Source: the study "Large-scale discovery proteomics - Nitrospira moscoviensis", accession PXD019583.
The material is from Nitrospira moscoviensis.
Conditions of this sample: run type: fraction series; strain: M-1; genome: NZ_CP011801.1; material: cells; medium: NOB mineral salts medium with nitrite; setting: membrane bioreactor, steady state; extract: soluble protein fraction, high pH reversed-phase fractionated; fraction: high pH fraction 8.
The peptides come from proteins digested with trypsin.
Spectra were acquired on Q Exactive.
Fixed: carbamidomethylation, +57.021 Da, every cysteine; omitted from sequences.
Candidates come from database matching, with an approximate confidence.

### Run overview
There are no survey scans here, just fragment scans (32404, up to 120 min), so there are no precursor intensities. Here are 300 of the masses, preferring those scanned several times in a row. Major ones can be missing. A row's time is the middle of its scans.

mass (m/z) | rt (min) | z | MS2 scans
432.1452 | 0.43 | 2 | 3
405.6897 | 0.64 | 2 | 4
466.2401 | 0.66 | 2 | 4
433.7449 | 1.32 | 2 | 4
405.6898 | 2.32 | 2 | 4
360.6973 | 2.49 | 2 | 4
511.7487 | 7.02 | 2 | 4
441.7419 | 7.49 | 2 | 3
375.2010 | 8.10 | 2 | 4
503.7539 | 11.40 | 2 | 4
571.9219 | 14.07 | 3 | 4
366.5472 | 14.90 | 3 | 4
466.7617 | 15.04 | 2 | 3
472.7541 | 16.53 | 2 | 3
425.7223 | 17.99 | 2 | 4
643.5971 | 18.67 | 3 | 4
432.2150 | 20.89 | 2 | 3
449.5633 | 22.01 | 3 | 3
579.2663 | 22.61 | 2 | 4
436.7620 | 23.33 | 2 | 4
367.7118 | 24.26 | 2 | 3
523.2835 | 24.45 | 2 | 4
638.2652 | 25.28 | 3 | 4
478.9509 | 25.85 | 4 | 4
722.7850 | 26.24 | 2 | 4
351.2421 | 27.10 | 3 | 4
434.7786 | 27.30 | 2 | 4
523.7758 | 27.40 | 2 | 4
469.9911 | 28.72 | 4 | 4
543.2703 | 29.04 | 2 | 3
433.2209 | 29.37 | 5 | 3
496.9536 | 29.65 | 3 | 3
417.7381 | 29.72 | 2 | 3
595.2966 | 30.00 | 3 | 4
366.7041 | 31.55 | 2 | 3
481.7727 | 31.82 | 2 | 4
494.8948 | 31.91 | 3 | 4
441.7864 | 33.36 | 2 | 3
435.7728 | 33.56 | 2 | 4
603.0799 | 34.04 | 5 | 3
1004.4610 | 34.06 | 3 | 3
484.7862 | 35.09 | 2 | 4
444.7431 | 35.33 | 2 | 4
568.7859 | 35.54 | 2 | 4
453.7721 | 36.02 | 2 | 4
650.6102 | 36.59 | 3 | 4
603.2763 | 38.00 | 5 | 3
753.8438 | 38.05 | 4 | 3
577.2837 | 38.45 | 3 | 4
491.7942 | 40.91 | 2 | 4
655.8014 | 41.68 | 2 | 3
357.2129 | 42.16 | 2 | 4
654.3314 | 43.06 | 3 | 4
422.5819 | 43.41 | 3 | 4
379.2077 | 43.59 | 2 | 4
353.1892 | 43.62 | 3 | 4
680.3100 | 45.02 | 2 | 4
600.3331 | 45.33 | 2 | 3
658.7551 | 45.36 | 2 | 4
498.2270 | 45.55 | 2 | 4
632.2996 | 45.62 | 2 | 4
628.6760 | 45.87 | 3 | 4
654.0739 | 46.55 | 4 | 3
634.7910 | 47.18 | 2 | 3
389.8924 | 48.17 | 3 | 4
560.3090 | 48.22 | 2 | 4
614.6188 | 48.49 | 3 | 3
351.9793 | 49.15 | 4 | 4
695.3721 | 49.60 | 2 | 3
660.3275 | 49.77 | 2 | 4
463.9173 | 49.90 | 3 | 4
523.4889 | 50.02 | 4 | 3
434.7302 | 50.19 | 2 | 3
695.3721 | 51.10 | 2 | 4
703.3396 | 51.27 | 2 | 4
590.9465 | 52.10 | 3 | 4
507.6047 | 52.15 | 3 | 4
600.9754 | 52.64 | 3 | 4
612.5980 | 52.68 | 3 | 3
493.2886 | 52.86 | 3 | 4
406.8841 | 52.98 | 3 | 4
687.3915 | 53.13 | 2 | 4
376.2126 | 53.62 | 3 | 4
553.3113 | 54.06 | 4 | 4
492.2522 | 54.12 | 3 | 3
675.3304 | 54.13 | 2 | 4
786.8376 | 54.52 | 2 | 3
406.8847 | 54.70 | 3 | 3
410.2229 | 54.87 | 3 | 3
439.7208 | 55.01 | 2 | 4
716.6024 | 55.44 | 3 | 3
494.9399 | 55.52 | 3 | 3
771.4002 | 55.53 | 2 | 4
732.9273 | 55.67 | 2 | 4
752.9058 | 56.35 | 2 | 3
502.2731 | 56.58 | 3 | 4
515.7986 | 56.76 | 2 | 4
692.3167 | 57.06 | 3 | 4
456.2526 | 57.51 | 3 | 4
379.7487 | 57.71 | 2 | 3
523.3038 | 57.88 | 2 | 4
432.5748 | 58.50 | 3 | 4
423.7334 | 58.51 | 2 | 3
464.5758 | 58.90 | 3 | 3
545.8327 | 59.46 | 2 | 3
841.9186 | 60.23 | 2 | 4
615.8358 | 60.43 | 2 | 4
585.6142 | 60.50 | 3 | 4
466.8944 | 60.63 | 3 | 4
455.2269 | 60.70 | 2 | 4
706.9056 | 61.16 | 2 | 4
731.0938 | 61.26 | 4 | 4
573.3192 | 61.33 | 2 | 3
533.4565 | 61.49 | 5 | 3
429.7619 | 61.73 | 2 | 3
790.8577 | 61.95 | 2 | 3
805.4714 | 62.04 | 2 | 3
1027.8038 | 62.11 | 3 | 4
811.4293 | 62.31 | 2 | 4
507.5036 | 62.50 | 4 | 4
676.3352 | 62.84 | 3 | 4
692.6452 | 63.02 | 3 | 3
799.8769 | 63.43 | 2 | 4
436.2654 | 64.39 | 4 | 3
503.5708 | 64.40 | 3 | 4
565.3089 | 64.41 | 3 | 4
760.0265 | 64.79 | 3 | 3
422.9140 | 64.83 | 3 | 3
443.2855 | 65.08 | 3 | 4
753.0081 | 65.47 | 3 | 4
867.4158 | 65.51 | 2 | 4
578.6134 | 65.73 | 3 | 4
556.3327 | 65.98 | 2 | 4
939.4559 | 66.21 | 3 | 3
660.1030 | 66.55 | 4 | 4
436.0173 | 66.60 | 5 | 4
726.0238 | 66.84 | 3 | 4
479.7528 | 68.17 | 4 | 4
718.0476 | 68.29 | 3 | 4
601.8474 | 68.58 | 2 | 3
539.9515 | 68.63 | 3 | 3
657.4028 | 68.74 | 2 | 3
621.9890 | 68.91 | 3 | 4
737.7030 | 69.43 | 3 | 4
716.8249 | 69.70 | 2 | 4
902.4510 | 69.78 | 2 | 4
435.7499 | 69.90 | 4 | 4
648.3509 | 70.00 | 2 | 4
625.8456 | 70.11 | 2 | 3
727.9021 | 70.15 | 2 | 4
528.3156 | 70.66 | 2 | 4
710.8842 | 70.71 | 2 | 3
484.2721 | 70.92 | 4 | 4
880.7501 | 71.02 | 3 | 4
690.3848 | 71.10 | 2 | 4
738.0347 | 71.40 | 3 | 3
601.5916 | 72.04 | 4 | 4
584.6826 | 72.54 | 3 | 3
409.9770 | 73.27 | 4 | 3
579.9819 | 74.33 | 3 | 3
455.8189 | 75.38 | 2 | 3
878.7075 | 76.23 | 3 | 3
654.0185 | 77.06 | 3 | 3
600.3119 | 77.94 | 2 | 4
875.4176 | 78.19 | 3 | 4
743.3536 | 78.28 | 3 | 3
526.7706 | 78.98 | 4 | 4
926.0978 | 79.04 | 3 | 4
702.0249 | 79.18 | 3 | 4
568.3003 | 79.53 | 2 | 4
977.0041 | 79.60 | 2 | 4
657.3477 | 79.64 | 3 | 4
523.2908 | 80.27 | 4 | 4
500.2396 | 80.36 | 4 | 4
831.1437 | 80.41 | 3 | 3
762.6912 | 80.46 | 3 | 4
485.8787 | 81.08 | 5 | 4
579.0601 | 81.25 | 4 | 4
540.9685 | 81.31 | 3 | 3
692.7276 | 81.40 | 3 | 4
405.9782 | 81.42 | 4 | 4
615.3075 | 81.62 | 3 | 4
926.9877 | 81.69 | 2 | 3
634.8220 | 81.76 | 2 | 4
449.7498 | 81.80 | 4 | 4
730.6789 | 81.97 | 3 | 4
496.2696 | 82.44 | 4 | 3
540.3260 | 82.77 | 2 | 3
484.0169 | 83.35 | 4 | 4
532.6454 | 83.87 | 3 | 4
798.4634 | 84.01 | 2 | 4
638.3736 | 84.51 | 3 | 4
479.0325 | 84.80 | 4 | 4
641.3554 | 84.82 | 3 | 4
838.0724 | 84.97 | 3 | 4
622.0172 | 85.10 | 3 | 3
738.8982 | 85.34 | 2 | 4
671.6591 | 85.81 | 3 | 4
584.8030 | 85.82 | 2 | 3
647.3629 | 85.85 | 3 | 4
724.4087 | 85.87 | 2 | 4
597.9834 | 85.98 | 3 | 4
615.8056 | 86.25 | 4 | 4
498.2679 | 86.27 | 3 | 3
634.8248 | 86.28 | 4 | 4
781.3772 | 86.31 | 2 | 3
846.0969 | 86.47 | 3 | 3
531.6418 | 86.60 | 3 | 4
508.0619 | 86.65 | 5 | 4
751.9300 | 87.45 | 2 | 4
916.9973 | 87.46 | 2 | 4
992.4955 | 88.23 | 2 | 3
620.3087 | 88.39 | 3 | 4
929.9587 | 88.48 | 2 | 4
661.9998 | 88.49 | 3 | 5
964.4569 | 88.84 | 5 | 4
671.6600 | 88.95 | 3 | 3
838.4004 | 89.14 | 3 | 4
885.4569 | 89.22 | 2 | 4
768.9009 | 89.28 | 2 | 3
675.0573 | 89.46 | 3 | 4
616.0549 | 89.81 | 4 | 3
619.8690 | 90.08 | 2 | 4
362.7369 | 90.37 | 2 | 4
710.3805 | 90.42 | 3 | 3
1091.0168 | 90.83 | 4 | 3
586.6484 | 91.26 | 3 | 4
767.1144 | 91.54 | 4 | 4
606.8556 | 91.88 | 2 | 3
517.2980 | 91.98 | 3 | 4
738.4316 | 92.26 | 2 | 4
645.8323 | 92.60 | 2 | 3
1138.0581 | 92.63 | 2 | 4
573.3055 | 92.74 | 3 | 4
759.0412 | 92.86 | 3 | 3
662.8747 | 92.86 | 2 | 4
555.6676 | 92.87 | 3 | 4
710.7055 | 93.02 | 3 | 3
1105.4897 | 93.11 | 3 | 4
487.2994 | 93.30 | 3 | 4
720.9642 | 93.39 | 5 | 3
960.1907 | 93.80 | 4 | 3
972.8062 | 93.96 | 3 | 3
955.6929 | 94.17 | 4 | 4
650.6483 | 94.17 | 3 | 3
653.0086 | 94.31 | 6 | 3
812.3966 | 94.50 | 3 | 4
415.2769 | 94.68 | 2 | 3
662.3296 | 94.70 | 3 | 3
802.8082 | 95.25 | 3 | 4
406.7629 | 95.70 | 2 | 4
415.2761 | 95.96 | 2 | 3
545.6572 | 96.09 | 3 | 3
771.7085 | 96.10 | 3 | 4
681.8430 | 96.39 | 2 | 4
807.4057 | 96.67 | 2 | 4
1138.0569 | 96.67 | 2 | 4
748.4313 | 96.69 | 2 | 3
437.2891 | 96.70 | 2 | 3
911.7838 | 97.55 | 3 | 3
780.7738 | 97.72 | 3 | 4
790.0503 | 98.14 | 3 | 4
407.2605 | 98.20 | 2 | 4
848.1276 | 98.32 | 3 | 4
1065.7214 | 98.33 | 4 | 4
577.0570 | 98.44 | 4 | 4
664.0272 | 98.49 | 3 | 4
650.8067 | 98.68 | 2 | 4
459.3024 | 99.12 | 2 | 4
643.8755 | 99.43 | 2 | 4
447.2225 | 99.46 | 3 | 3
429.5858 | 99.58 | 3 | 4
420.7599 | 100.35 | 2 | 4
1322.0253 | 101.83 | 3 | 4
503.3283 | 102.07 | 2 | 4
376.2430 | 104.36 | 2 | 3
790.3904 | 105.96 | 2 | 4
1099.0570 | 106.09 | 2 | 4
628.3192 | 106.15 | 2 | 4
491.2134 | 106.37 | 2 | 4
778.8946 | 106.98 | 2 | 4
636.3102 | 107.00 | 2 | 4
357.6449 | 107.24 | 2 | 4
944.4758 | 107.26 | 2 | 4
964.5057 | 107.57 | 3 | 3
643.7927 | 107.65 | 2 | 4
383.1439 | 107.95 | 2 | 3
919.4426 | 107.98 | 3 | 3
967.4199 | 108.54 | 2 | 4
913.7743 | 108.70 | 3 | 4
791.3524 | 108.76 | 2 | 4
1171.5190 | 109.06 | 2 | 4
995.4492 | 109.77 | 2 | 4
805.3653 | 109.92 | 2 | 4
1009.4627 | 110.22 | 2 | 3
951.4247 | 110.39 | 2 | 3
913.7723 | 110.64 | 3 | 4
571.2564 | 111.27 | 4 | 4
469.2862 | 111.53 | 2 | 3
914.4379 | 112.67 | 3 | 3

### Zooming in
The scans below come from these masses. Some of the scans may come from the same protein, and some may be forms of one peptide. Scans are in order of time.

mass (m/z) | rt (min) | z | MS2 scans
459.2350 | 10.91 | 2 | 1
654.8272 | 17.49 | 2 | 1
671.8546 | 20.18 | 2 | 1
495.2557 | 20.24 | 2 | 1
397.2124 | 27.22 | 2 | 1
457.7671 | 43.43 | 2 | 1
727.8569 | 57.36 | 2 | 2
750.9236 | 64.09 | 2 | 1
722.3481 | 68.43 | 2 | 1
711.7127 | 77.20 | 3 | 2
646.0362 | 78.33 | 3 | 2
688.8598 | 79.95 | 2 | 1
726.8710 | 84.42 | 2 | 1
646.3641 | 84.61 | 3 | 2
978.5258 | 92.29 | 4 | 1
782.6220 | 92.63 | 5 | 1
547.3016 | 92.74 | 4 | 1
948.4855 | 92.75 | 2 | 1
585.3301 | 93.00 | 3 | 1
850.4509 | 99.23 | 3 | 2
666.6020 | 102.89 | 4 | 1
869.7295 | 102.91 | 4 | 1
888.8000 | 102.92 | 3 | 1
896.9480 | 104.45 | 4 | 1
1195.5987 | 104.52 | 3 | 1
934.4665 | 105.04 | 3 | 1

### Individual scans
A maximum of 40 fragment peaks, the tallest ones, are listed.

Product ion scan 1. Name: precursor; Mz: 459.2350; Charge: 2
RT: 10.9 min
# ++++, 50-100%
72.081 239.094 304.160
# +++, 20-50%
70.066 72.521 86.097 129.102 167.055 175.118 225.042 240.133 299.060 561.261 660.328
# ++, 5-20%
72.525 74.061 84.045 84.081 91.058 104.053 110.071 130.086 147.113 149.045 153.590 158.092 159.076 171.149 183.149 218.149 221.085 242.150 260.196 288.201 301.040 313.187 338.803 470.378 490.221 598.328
Suggested sequence: ASVVAADER
Match probability: 99%
From: 3-dehydroquinate synthase (aroB, A0A0K2G9M9)
Identified fragments: 72.081 = immonium V, 84.045 = immonium E-H2O, 158.092 = y(1)-NH3, 159.076 = b(2), 175.118 = y(1), 240.133 = b(3)-H2O, 242.150 = internal VAA, 304.160 = y(2), 490.221 = y(4), 561.261 = y(5), 660.328 = y(6)

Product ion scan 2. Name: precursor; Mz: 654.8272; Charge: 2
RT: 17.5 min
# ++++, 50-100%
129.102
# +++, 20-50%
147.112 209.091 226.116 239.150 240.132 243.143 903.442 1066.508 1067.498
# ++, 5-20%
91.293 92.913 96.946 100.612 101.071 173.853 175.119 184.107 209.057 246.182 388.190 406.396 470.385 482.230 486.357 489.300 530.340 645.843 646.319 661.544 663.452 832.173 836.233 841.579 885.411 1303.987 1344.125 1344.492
Suggested sequence: NKYEDEINKR
Match probability: 85%
From: Keratin, type II cytoskeletal 1 (KRT1, P04264, Homo sapiens) (or a close relative), a common contaminant
Identified fragments: 175.119 = y(1), 226.116 = b(2)-NH3, 243.143 = b(2), 388.190 = b(3)-H2O, 530.340 = y(4), 646.319 = prec-NH3^2, 903.442 = y(7), 1066.508 = y(8)

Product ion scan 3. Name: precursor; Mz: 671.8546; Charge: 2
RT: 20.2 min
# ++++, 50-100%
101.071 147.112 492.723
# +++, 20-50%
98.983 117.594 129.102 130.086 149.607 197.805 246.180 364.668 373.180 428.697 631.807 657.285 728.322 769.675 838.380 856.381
Suggested sequence: QRGAEDAQQLVK
Match probability: 99%
From: Putative RsbT co-antagonist protein rsbRA (NITMOv2_2687, A0A0K2GE18)
Identified fragments: 101.071 = a(1), 129.102 = y(1)-H2O, 130.086 = y(1)-NH3, 147.112 = y(1), 246.180 = y(2), 364.668 = b(7)^2, 428.697 = b(8)^2, 492.723 = b(9)^2, 657.285 = b(6), 728.322 = b(7), 838.380 = b(8)-H2O, 856.381 = b(8)

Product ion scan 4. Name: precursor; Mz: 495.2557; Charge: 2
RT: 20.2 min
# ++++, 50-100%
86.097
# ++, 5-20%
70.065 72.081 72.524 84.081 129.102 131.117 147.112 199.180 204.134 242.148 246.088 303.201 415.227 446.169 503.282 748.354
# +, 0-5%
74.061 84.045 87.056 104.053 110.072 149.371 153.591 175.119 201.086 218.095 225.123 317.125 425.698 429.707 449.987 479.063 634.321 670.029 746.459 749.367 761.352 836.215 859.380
Suggested sequence: IQNMAEVGK
Match probability: 99%
From: Tryptophan synthase alpha chain (trpA, A0A0K2GCL9)
Identified fragments: 72.081 = immonium V, 84.045 = immonium E-H2O, 84.081 = immonium K-NH3, 86.097 = immonium L/I, 87.056 = immonium N, 104.053 = immonium M, 129.102 = y(1)-H2O, 147.112 = y(1), 201.086 = internal AE, 204.134 = y(2), 218.095 = internal NM-CO, 225.123 = b(2)-NH3, 242.148 = b(2), 246.088 = internal NM, 303.201 = y(3), 317.125 = internal NMA, 429.707 = y(8)-H2O^2, 446.169 = internal NMAE, 503.282 = y(5), 634.321 = y(6)

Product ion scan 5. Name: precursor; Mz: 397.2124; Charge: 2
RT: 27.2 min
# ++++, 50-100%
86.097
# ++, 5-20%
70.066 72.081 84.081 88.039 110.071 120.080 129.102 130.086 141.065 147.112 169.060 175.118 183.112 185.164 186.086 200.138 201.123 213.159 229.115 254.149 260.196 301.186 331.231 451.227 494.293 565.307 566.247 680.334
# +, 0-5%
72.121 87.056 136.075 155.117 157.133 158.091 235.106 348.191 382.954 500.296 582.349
Suggested sequence: LDATFAR
Match probability: 90%
From: Tryptophan synthase alpha chain (trpA, A0A0K2GCL9)
Identified fragments: 86.097 = immonium L/I, 88.039 = immonium D, 120.080 = immonium F, 158.091 = y(1)-NH3, 175.118 = y(1), 201.123 = a(2), 229.115 = b(2), 565.307 = y(5), 680.334 = y(6)

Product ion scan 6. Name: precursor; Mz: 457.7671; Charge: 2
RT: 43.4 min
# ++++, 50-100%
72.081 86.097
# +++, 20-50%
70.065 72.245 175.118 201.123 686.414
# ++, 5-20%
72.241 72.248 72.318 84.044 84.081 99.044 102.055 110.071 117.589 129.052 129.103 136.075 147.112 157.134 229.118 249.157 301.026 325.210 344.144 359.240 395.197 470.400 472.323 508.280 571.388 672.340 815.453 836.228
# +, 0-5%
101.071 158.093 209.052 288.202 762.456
Suggested sequence: VEDVLAIR
Match probability: 99%
From: 1-(5-phosphoribosyl)-5-[(5-phosphoribosylamino)methylideneamino] imidazole-4-carboxamide isomerase (hisA, A0A0K2G9K1)
Identified fragments: 72.081 = immonium V, 84.044 = immonium E-H2O, 86.097 = immonium L/I, 102.055 = immonium E, 158.093 = y(1)-NH3, 175.118 = y(1), 201.123 = a(2), 229.118 = b(2), 288.202 = y(2), 344.144 = b(3), 359.240 = y(3), 472.323 = y(4), 571.388 = y(5), 686.414 = y(6), 815.453 = y(7)

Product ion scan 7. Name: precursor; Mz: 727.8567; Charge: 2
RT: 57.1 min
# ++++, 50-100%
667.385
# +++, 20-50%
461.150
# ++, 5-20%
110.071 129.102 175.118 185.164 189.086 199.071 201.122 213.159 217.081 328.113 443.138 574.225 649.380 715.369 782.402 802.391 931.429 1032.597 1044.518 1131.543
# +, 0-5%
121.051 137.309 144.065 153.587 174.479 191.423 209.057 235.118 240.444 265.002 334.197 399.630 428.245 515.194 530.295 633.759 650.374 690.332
Suggested sequence: DTEDLVDPPGGLAR
Match probability: 90%
From: Tetratricopeptide repeat protein (NITMOv2_0142, A0A0K2G7J6)
Identified fragments: 175.118 = y(1), 185.164 = internal LV-CO, 189.086 = a(2), 199.071 = b(2)-H2O, 213.159 = internal LV, 217.081 = b(2), 328.113 = b(3)-H2O, 334.197 = y(7)^2, 443.138 = b(4)-H2O, 461.150 = b(4), 667.385 = y(7)

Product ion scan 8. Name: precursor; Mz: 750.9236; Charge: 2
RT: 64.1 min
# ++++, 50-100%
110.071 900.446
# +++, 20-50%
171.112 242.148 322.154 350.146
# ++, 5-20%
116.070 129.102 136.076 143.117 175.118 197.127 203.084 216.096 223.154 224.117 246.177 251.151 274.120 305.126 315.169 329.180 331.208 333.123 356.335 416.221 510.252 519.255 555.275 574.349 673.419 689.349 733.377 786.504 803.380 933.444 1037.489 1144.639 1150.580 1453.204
Suggested sequence: VAAMADGVIVGSAIVK
Match probability: 90%
From: Tryptophan synthase alpha chain (trpA, A0A0K2GCL9)
Identified fragments: 129.102 = y(1)-H2O, 143.117 = a(2), 171.112 = b(2), 242.148 = b(3), 246.177 = y(2), 574.349 = y(6), 673.419 = y(7), 786.504 = y(8)

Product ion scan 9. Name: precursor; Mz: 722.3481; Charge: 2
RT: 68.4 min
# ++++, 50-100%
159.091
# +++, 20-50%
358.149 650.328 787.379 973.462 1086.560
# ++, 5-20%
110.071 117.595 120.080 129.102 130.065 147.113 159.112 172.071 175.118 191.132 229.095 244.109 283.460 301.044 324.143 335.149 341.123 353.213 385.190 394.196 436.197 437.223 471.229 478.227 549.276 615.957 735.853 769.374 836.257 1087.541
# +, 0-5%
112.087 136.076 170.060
Suggested sequence: NGWLWHTLTCR
Match probability: 99%
From: Putative Universal stress protein (NITMOv2_1043, A0A0K2G9E5)
Identified fragments: 110.071 = immonium H, 112.087 = immonium R-NH3, 159.091 = immonium W, 172.071 = b(2), 175.118 = y(1), 244.109 = internal GW, 324.143 = internal WH, 335.149 = y(2), 341.123 = b(3)-NH3, 358.149 = b(3), 385.190 = y(6)-H2O^2, 394.196 = y(6)^2, 436.197 = y(3), 471.229 = b(4), 478.227 = y(7)-H2O^2, 549.276 = y(4), 650.328 = y(5), 769.374 = y(6)-H2O, 787.379 = y(6), 973.462 = y(7), 1086.560 = y(8)

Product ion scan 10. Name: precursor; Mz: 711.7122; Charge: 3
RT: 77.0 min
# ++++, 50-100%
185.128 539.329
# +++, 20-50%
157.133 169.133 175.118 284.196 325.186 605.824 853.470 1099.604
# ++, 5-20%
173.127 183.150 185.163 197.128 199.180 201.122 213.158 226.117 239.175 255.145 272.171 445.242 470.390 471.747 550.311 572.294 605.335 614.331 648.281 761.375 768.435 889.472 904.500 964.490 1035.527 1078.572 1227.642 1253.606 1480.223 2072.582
Suggested sequence: LAVLANGQLSMMHIDPAVPR
Match probability: 90%
From: Putative Universal stress protein (NITMOv2_1043, A0A0K2G9E5)
Identified fragments: 157.133 = a(2), 169.133 = internal VP-CO, 173.127 = internal LS-CO, 175.118 = y(1), 185.128 = b(2), 185.163 = internal VL-CO, 197.128 = internal VP, 201.122 = internal LS, 213.158 = internal VL, 255.145 = y(2)-NH3, 272.171 = y(2), 284.196 = b(3), 539.329 = y(5), 904.500 = y(8), 1035.527 = y(9), 1253.606 = y(11)

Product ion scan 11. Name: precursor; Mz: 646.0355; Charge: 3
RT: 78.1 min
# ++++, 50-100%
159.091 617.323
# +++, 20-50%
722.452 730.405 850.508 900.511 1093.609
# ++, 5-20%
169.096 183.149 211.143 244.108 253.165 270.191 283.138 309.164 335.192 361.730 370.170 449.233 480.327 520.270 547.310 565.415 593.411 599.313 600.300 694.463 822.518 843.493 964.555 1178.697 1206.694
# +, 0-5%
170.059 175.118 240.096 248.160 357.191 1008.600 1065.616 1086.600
Suggested sequence: IRPILEQWGLLPANSTK
Match probability: 99%
From: Putative Universal stress protein (NITMOv2_1043, A0A0K2G9E5)
Identified fragments: 159.091 = immonium W, 169.096 = internal PA, 175.118 = b(3)-H2O^2, 183.149 = internal PI-CO, 211.143 = internal PI, 244.108 = internal WG, 248.160 = y(2), 253.165 = b(2)-NH3, 270.191 = b(2), 283.138 = internal PAN, 309.164 = y(6)^2, 335.192 = y(3), 357.191 = y(7)-NH3^2, 361.730 = b(6)^2, 370.170 = internal PANS, 449.233 = y(4), 480.327 = b(4), 520.270 = y(5), 547.310 = b(9)^2, 565.415 = a(5), 593.411 = b(5), 599.313 = y(6)-H2O, 600.300 = y(6)-NH3, 617.323 = y(6), 694.463 = a(6), 722.452 = b(6), 730.405 = y(7), 822.518 = a(7), 843.493 = y(8), 850.508 = b(7), 900.511 = y(9), 1065.616 = a(9), 1093.609 = b(9), 1178.697 = a(10), 1206.694 = b(10)

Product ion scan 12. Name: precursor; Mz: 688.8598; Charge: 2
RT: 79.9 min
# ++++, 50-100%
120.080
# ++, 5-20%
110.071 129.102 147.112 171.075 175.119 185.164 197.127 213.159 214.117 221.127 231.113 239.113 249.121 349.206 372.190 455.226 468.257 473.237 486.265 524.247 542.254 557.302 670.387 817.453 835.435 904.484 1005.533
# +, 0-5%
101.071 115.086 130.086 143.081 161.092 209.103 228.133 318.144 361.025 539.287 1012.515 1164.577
Suggested sequence: (pyro)-QLFTSFIAHTTK
Match probability: 99%
From: Putative Regulatory protein, FmdB family (NITMOv2_3832, A0A0K2GH04)
Identified fragments: 101.071 = immonium Q, 110.071 = immonium H, 120.080 = immonium F, 129.102 = y(1)-H2O, 130.086 = y(1)-NH3, 147.112 = y(1), 197.127 = a(2), 209.103 = internal AH, 221.127 = internal FT-CO, 231.113 = internal FT-H2O, 239.113 = internal HT, 249.121 = internal FT, 349.206 = y(3), 372.190 = b(3), 455.226 = b(4)-H2O, 468.257 = y(4)-H2O, 473.237 = b(4), 486.265 = y(4), 539.287 = y(5)-H2O, 542.254 = b(5)-H2O, 557.302 = y(5), 670.387 = y(6), 817.453 = y(7), 904.484 = y(8), 1005.533 = y(9)

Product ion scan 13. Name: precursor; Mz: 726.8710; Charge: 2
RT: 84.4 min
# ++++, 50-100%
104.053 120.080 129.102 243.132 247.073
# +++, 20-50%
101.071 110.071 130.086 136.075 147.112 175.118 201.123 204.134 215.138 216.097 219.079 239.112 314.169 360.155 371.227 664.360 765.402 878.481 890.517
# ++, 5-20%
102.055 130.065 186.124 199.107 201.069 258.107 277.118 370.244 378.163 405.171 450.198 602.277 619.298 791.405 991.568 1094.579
Suggested sequence: MDLSQLTFEQLK
Match probability: 90%
From: Uncharacterized protein (NITMOv2_2317, A0A0K2GDP4)
Identified fragments: 101.071 = immonium Q, 102.055 = immonium E, 104.053 = immonium M, 120.080 = immonium F, 129.102 = y(1)-H2O, 130.086 = y(1)-NH3, 147.112 = y(1), 219.079 = a(2), 247.073 = b(2), 360.155 = b(3), 370.244 = y(3)-H2O, 371.227 = y(3)-NH3, 378.163 = internal TFE, 405.171 = internal FEQ, 664.360 = y(5), 765.402 = y(6), 878.481 = y(7)

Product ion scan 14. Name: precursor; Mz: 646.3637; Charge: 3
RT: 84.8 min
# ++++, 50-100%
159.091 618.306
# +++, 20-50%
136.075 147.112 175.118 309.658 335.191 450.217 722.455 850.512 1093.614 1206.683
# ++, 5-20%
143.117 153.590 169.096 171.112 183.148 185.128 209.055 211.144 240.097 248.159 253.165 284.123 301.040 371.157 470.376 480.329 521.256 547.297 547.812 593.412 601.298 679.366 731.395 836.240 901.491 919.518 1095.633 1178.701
Against scan 11, the neutral mass is about 0.98 Da heavier. Recurring here: scan 11's b(4), b(5), b(6), b(7), b(9), b(10), y(2) and y(3). Moved by the same mass, divided by the ion's charge: scan 11's y(4) to 450.217, y(5) to 521.256, y(6) to 618.306, y(6)^2 to 309.658, y(7) to 731.395.
Suggested sequence: IRPILEQWGLLPAN(deam)STK
Match probability: 98%
From: Putative Universal stress protein (NITMOv2_1043, A0A0K2G9E5)
Identified fragments: 143.117 = internal GL-CO, 147.112 = y(1), 159.091 = immonium W, 169.096 = internal PA, 171.112 = internal GL, 175.118 = b(3)-H2O^2, 183.148 = internal PI-CO, 211.144 = internal PI, 248.159 = y(2), 253.165 = b(2)-NH3, 284.123 = internal PAN(deam), 309.658 = y(6)^2, 335.191 = y(3), 371.157 = internal PAN(deam)S, 450.217 = y(4), 480.329 = b(4), 521.256 = y(5), 593.412 = b(5), 618.306 = y(6), 722.455 = b(6), 731.395 = y(7), 850.512 = b(7), 901.491 = y(9), 1093.614 = b(9), 1178.701 = a(10), 1206.683 = b(10)

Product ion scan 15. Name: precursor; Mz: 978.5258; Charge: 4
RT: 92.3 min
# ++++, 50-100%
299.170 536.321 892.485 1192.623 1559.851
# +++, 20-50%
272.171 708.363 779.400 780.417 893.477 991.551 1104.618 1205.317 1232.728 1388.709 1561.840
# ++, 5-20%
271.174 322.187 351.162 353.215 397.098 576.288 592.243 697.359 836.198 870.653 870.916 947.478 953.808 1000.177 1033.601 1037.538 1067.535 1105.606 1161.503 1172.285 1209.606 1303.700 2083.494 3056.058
Suggested sequence: IGQVSLIALHTPGHTPGSVSFHLPDDKLVLAGDTLFR selected as M+2
Match probability: 85%
From: Putative Hydrolase, beta-lactamase-like (NITMOv2_3709, A0A0K2GGN3)
Identified fragments: 271.174 = a(3), 299.170 = b(3), 322.187 = y(2), 536.321 = y(4), 708.363 = y(6), 779.400 = y(7), 780.417 = y(14)^2, 892.485 = y(8), 991.551 = y(9), 1104.618 = y(10), 1192.623 = y(22)^2, 1232.728 = y(11), 1303.700 = prec^3, 1388.709 = y(26)^2, 1559.851 = y(14)

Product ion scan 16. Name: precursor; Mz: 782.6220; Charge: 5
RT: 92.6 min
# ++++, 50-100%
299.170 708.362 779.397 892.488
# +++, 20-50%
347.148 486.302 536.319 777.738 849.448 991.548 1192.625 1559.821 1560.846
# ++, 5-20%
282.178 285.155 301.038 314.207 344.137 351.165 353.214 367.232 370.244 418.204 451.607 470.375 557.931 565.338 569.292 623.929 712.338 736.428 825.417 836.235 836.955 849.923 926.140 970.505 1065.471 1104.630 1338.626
Suggested sequence: IGQVSLIALHTPGHTPGSVSFHLPDDKLVLAGDTLFR
Match probability: 90%
From: Putative Hydrolase, beta-lactamase-like (NITMOv2_3709, A0A0K2GGN3)
Identified fragments: 285.155 = internal GQV, 299.170 = b(3), 314.207 = internal SLI, 536.319 = y(4), 708.362 = y(6), 779.397 = y(7), 836.955 = y(15)^2, 892.488 = y(8), 926.140 = y(26)^3, 970.505 = y(17)-NH3^2, 991.548 = y(9), 1104.630 = y(10), 1192.625 = y(22)^2, 1559.821 = y(14)

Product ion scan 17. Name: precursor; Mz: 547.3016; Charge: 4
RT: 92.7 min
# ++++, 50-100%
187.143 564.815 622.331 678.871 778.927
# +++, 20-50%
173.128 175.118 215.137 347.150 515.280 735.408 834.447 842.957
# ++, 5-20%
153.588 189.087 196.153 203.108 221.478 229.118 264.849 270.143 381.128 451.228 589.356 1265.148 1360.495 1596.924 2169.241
Suggested sequence: TLTSVQSILDVLATHRFER
Match probability: 99%
From: 3-dehydroquinate synthase (aroB, A0A0K2G9M9)
Identified fragments: 175.118 = y(1), 187.143 = a(2), 189.087 = internal TS, 215.137 = b(2), 229.118 = internal LD, 451.228 = y(3), 515.280 = y(8)^2, 564.815 = y(9)^2, 622.331 = y(10)^2, 678.871 = y(11)^2, 735.408 = y(12)^2, 778.927 = y(13)^2, 834.447 = y(14)-NH3^2, 842.957 = y(14)^2

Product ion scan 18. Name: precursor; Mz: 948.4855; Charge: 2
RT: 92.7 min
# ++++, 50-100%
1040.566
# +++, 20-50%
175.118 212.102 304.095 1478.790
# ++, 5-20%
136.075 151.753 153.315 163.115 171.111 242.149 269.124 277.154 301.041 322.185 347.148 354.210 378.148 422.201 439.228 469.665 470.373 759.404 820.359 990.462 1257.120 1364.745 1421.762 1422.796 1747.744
Suggested sequence: DGMLGGPNLPALQEVVER selected as M+1
Match probability: 90%
From: 1-(5-phosphoribosyl)-5-[(5-phosphoribosylamino)methylideneamino] imidazole-4-carboxamide isomerase (hisA, A0A0K2G9K1)
Identified fragments: 171.111 = internal LG, 175.118 = y(1), 212.102 = internal PN, 242.149 = internal LQ, 269.124 = internal GPN, 304.095 = b(3), 1040.566 = y(9), 1364.745 = y(12), 1421.762 = y(13), 1478.790 = y(14)

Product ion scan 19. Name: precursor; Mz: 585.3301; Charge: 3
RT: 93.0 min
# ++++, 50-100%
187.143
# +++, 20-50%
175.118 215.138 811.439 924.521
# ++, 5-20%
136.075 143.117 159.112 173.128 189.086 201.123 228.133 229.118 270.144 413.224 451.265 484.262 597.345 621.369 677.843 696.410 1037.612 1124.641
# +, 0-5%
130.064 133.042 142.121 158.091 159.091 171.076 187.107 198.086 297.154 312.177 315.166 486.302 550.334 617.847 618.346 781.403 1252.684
Suggested sequence: TLTSVQSILDVLATHR
Match probability: 99%
From: 3-dehydroquinate synthase (aroB, A0A0K2G9M9)
Identified fragments: 158.091 = y(1)-NH3, 159.112 = internal SV-CO, 171.076 = internal TS-H2O, 173.128 = internal SI-CO, 175.118 = y(1), 187.107 = internal SV, 187.143 = a(2), 189.086 = internal TS, 201.123 = internal SI, 215.138 = b(2), 228.133 = internal VQ, 229.118 = internal LD, 297.154 = internal SVQ-H2O, 312.177 = y(2), 315.166 = internal SVQ, 413.224 = y(3), 484.262 = y(4), 597.345 = y(5), 617.847 = y(11)-H2O^2, 618.346 = y(11)-H2O^2 iso1, 696.410 = y(6), 811.439 = y(7), 924.521 = y(8), 1037.612 = y(9), 1124.641 = y(10), 1252.684 = y(11)

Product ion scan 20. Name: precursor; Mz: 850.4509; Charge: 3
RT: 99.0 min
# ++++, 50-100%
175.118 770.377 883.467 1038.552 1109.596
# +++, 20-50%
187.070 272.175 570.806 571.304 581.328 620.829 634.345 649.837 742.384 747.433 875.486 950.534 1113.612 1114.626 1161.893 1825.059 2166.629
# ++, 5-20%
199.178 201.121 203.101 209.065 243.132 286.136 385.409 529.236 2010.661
Suggested sequence: QREDQILKEWIAYQLSSATLR selected as M+1
Match probability: 99%
From: Putative RsbT co-antagonist protein rsbRA (NITMOv2_2687, A0A0K2GE18)
Identified fragments: 175.118 = y(1), 201.121 = internal LS, 529.236 = b(4), 570.806 = b(9)^2, 571.304 = b(9)^2 iso1, 634.345 = y(6), 742.384 = a(6), 747.433 = y(7), 770.377 = b(6), 875.486 = y(8), 883.467 = b(7), 1038.552 = y(9), 1109.596 = y(10)

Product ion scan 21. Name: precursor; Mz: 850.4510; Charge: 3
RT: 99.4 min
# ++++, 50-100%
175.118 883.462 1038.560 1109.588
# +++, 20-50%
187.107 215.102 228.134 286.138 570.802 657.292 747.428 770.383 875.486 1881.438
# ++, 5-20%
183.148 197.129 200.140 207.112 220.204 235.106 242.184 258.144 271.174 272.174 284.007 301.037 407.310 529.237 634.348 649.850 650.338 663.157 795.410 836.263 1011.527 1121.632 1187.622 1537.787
Suggested sequence: QREDQILKEWIAYQLSSATLR selected as M+1
Match probability: 99%
From: Putative RsbT co-antagonist protein rsbRA (NITMOv2_2687, A0A0K2GE18)
Identified fragments: 175.118 = y(1), 207.112 = internal AY-CO, 235.106 = internal AY, 242.184 = internal LK, 258.144 = internal KE, 271.174 = y(2)-NH3, 529.237 = b(4), 570.802 = b(9)^2, 634.348 = y(6), 657.292 = b(5), 747.428 = y(7), 770.383 = b(6), 875.486 = y(8), 883.462 = b(7), 1038.560 = y(9), 1109.588 = y(10), 1187.622 = b(20)^2, 1537.787 = y(13)

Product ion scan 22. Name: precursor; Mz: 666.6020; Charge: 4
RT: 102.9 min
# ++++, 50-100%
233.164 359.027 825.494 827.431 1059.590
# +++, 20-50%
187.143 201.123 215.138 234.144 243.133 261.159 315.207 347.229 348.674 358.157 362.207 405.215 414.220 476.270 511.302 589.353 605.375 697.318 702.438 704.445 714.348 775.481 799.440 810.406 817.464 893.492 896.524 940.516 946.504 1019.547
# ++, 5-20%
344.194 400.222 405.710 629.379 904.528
Suggested sequence: FLTLFAEAIQNTMDTAAPVWKPAK
Match probability: 90%
From: Putative RsbT co-antagonist protein rsbRA (NITMOv2_2687, A0A0K2GE18)
Identified fragments: 201.123 = y(2)-NH3, 233.164 = a(2), 261.159 = b(2), 315.207 = y(3), 344.194 = b(3)-H2O, 362.207 = b(3), 511.302 = internal PVWK, 629.379 = y(5), 825.494 = y(7), 893.492 = b(8), 896.524 = y(8)
Likely also present: QSDRLNLILEDLLELSK [z=3] - 234.144 = y(2), 347.229 = y(3), 476.270 = y(4), 589.353 = y(5), 702.438 = y(6), 714.348 = b(6), 817.464 = y(7), 827.431 = b(7), 940.516 = b(8), 946.504 = y(8), 1059.590 = y(9)

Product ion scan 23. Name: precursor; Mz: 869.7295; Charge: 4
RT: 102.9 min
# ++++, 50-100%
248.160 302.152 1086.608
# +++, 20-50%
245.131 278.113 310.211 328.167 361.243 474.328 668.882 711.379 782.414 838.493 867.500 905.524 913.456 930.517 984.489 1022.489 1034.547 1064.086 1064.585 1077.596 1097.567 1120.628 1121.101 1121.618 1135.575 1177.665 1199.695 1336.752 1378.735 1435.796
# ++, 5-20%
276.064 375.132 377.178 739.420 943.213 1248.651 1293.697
Suggested sequence: LMGADCIISGIRPQIAQTIVHLGVNLNDIITK selected as M+2
Match probability: 85%
From: Putative RsbT co-antagonist protein rsbRA (NITMOv2_2687, A0A0K2GE18)
Identified fragments: 245.131 = b(2), 248.160 = y(2), 276.064 = internal DC, 302.152 = b(3), 361.243 = y(3), 375.132 = internal MGAD, 474.328 = y(4), 668.882 = y(12)^2, 838.493 = y(23)^3, 867.500 = y(24)^3, 930.517 = y(8), 1086.608 = y(10), 1199.695 = y(11), 1336.752 = y(12)

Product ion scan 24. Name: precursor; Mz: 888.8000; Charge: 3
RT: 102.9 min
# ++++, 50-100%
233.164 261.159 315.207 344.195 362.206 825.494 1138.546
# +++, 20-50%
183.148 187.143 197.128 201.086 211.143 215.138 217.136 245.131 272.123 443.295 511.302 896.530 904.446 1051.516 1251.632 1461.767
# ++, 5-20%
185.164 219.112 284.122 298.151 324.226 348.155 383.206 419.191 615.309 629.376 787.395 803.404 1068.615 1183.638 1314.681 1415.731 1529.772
Suggested sequence: FLTLFAEAIQNTMDTAAPVWKPAK selected as M+1
Match probability: 99%
From: Putative RsbT co-antagonist protein rsbRA (NITMOv2_2687, A0A0K2GE18)
Identified fragments: 187.143 = internal LT-CO, 197.128 = internal PV, 201.086 = internal AE, 215.138 = internal LT, 219.112 = internal FA, 233.164 = a(2), 261.159 = b(2), 272.123 = internal AEA, 344.195 = b(3)-H2O, 348.155 = internal FAE, 362.206 = b(3), 383.206 = internal PVW, 419.191 = internal FAEA, 443.295 = y(4), 511.302 = internal PVWK, 629.376 = y(5), 825.494 = y(7), 896.530 = y(8), 1068.615 = y(10), 1183.638 = y(11), 1314.681 = y(12), 1415.731 = y(13), 1529.772 = y(14)

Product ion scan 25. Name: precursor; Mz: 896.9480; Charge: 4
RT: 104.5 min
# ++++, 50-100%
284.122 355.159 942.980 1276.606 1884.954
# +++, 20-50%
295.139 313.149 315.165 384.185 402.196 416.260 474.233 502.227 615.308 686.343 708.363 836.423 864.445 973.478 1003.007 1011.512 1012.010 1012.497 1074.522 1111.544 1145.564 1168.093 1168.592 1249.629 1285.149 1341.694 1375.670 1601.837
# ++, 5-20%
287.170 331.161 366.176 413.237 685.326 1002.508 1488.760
Suggested sequence: ATAASPADAFLAYLAEHPADLLVMATHQYEGLAR
Match probability: 99%
From: Putative Universal stress protein (NITMOv2_1043, A0A0K2G9E5)
Identified fragments: 284.122 = internal PAD, 287.170 = a(4), 315.165 = b(4), 331.161 = internal TAAS, 355.159 = internal PADA, 384.185 = b(5)-H2O, 402.196 = b(5), 413.237 = internal ADLL, 416.260 = y(4), 502.227 = internal PADAF, 615.308 = internal PADAFL, 708.363 = y(6), 836.423 = y(7), 942.980 = y(17)^2, 973.478 = y(8), 1002.508 = y(18)-H2O^2, 1003.007 = y(18)-NH3^2, 1011.512 = y(18)^2, 1012.010 = y(18)^2 iso1, 1074.522 = y(9), 1111.544 = y(20)^2, 1145.564 = y(10), 1168.093 = y(21)^2, 1168.592 = y(21)^2 iso1, 1249.629 = y(22)^2, 1276.606 = y(11), 1285.149 = y(23)^2, 1341.694 = y(24)^2, 1375.670 = y(12), 1488.760 = y(13), 1601.837 = y(14), 1884.954 = y(17)

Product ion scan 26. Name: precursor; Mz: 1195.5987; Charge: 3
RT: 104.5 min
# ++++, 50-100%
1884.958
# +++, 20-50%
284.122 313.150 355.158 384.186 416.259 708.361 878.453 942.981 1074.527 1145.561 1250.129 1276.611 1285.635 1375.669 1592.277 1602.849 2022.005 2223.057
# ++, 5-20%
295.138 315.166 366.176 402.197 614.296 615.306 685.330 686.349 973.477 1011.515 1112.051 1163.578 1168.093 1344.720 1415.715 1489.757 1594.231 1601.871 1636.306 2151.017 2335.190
Same neutral mass as scan 25, in a different charge state and at about the same time. The peaks in common include that scan's y(10), y(11), y(12), y(14), y(17), y(17)^2, y(18)^2 and y(21)^2.
Suggested sequence: ATAASPADAFLAYLAEHPADLLVMATHQYEGLAR
Match probability: 90%
From: Putative Universal stress protein (NITMOv2_1043, A0A0K2G9E5)
Identified fragments: 284.122 = internal PAD, 315.166 = b(4), 355.158 = internal PADA, 384.186 = b(5)-H2O, 402.197 = b(5), 416.259 = y(4), 708.361 = y(6), 942.981 = y(17)^2, 973.477 = y(8), 1011.515 = y(18)^2, 1074.527 = y(9), 1145.561 = y(10), 1168.093 = y(21)^2, 1276.611 = y(11), 1375.669 = y(12), 1592.277 = y(29)^2, 1601.871 = y(14), 1884.958 = y(17), 2022.005 = y(18), 2335.190 = y(21)

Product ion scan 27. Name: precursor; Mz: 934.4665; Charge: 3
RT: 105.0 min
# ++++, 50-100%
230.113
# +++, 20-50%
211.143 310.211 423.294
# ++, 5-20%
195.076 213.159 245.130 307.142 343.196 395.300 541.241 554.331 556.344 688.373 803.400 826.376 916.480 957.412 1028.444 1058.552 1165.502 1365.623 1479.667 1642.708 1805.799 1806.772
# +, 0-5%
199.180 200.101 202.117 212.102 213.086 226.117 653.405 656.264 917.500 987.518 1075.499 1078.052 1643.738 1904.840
Suggested sequence: TQIPIVLMVYYNSIHAMGLDSFCK selected as M+1
Match probability: 99%
From: Tryptophan synthase alpha chain (trpA, A0A0K2GCL9)
Identified fragments: 202.117 = a(2), 211.143 = internal IP, 212.102 = b(2)-H2O, 213.086 = b(2)-NH3, 213.159 = internal IV, 230.113 = b(2), 245.130 = internal LM, 307.142 = y(2), 310.211 = internal PIV, 343.196 = b(3), 423.294 = internal IPIV, 541.241 = y(4), 554.331 = internal PIVLM, 653.405 = internal PIVLMV, 656.264 = y(5), 826.376 = y(7), 957.412 = y(8), 1028.444 = y(9), 1165.502 = y(10), 1365.623 = y(12), 1479.667 = y(13), 1642.708 = y(14), 1805.799 = y(15), 1904.840 = y(16)

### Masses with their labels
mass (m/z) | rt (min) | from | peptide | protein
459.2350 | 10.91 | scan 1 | ASVVAADER | aroB
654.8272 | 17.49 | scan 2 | NKYEDEINKR | KRT1 of Homo sapiens (or a close relative), a contaminant
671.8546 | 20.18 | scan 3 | QRGAEDAQQLVK | Putative RsbT co-antagonist protein rsbRA (A0A0K2GE18)
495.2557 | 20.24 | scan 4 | IQNMAEVGK | trpA
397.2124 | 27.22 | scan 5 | LDATFAR | trpA
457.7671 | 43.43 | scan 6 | VEDVLAIR | hisA
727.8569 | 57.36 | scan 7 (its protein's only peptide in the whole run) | DTEDLVDPPGGLAR | Tetratricopeptide repeat protein (A0A0K2G7J6) (rests on one peptide)
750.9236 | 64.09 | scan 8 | VAAMADGVIVGSAIVK | trpA
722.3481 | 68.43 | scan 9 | NGWLWHTLTCR | Putative Universal stress protein (A0A0K2G9E5)
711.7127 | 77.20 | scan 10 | LAVLANGQLSMMHIDPAVPR | Putative Universal stress protein (A0A0K2G9E5)
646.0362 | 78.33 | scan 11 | IRPILEQWGLLPANSTK | Putative Universal stress protein (A0A0K2G9E5)
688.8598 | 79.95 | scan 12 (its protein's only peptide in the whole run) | (pyro)-QLFTSFIAHTTK | Putative Regulatory protein, FmdB family (A0A0K2GH04) (rests on one peptide)
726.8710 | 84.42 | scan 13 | MDLSQLTFEQLK | Uncharacterized protein (A0A0K2GDP4)
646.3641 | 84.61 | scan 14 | IRPILEQWGLLPAN(deam)STK | Putative Universal stress protein (A0A0K2G9E5)
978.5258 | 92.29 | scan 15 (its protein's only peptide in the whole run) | IGQVSLIALHTPGHTPGSVSFHLPDDKLVLAGDTLFR selected as M+2 | Putative Hydrolase, beta-lactamase-like (A0A0K2GGN3) (rests on one peptide)
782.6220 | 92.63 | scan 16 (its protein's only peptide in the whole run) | IGQVSLIALHTPGHTPGSVSFHLPDDKLVLAGDTLFR | Putative Hydrolase, beta-lactamase-like (A0A0K2GGN3) (rests on one peptide)
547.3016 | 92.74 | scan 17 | TLTSVQSILDVLATHRFER | aroB
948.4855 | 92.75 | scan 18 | DGMLGGPNLPALQEVVER selected as M+1 | hisA
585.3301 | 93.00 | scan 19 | TLTSVQSILDVLATHR | aroB
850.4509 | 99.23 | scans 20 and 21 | QREDQILKEWIAYQLSSATLR selected as M+1 | Putative RsbT co-antagonist protein rsbRA (A0A0K2GE18)
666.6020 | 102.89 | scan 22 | FLTLFAEAIQNTMDTAAPVWKPAK | Putative RsbT co-antagonist protein rsbRA (A0A0K2GE18)
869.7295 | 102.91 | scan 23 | LMGADCIISGIRPQIAQTIVHLGVNLNDIITK selected as M+2 | Putative RsbT co-antagonist protein rsbRA (A0A0K2GE18)
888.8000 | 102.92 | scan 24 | FLTLFAEAIQNTMDTAAPVWKPAK selected as M+1 | Putative RsbT co-antagonist protein rsbRA (A0A0K2GE18)
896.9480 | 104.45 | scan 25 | ATAASPADAFLAYLAEHPADLLVMATHQYEGLAR | Putative Universal stress protein (A0A0K2G9E5)
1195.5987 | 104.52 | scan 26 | ATAASPADAFLAYLAEHPADLLVMATHQYEGLAR | Putative Universal stress protein (A0A0K2G9E5)
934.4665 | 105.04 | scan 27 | TQIPIVLMVYYNSIHAMGLDSFCK selected as M+1 | trpA

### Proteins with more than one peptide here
- Scans 1, 17 and 19: 3 peptides of 3-dehydroquinate synthase (aroB, A0A0K2G9M9). These scans cover residues 81-99 and 231-239 of its 376 residues.
- Scans 3, 20, 21, 22, 23 and 24: 4 peptides of Putative RsbT co-antagonist protein rsbRA (NITMOv2_2687, A0A0K2GE18). These scans cover residues 13-33, 49-72, 109-120 and 229-260 of its 284 residues.
- Scans 4, 5, 8 and 27: 4 peptides of Tryptophan synthase alpha chain (trpA, A0A0K2GCL9). These scans cover residues 32-38, 120-143, 214-222 and 250-265 of its 302 residues.
- Scans 6 and 18: 2 peptides of 1-(5-phosphoribosyl)-5-[(5-phosphoribosylamino)methylideneamino] imidazole-4-carboxamide isomerase (hisA, A0A0K2G9K1). These scans cover residues 171-188 and 202-209 of its 240 residues.
- Scans 9, 10, 11, 14, 25 and 26: 4 peptides of Putative Universal stress protein (NITMOv2_1043, A0A0K2G9E5). These scans cover residues 33-52, 61-77, 92-125 and 217-227 of its 281 residues.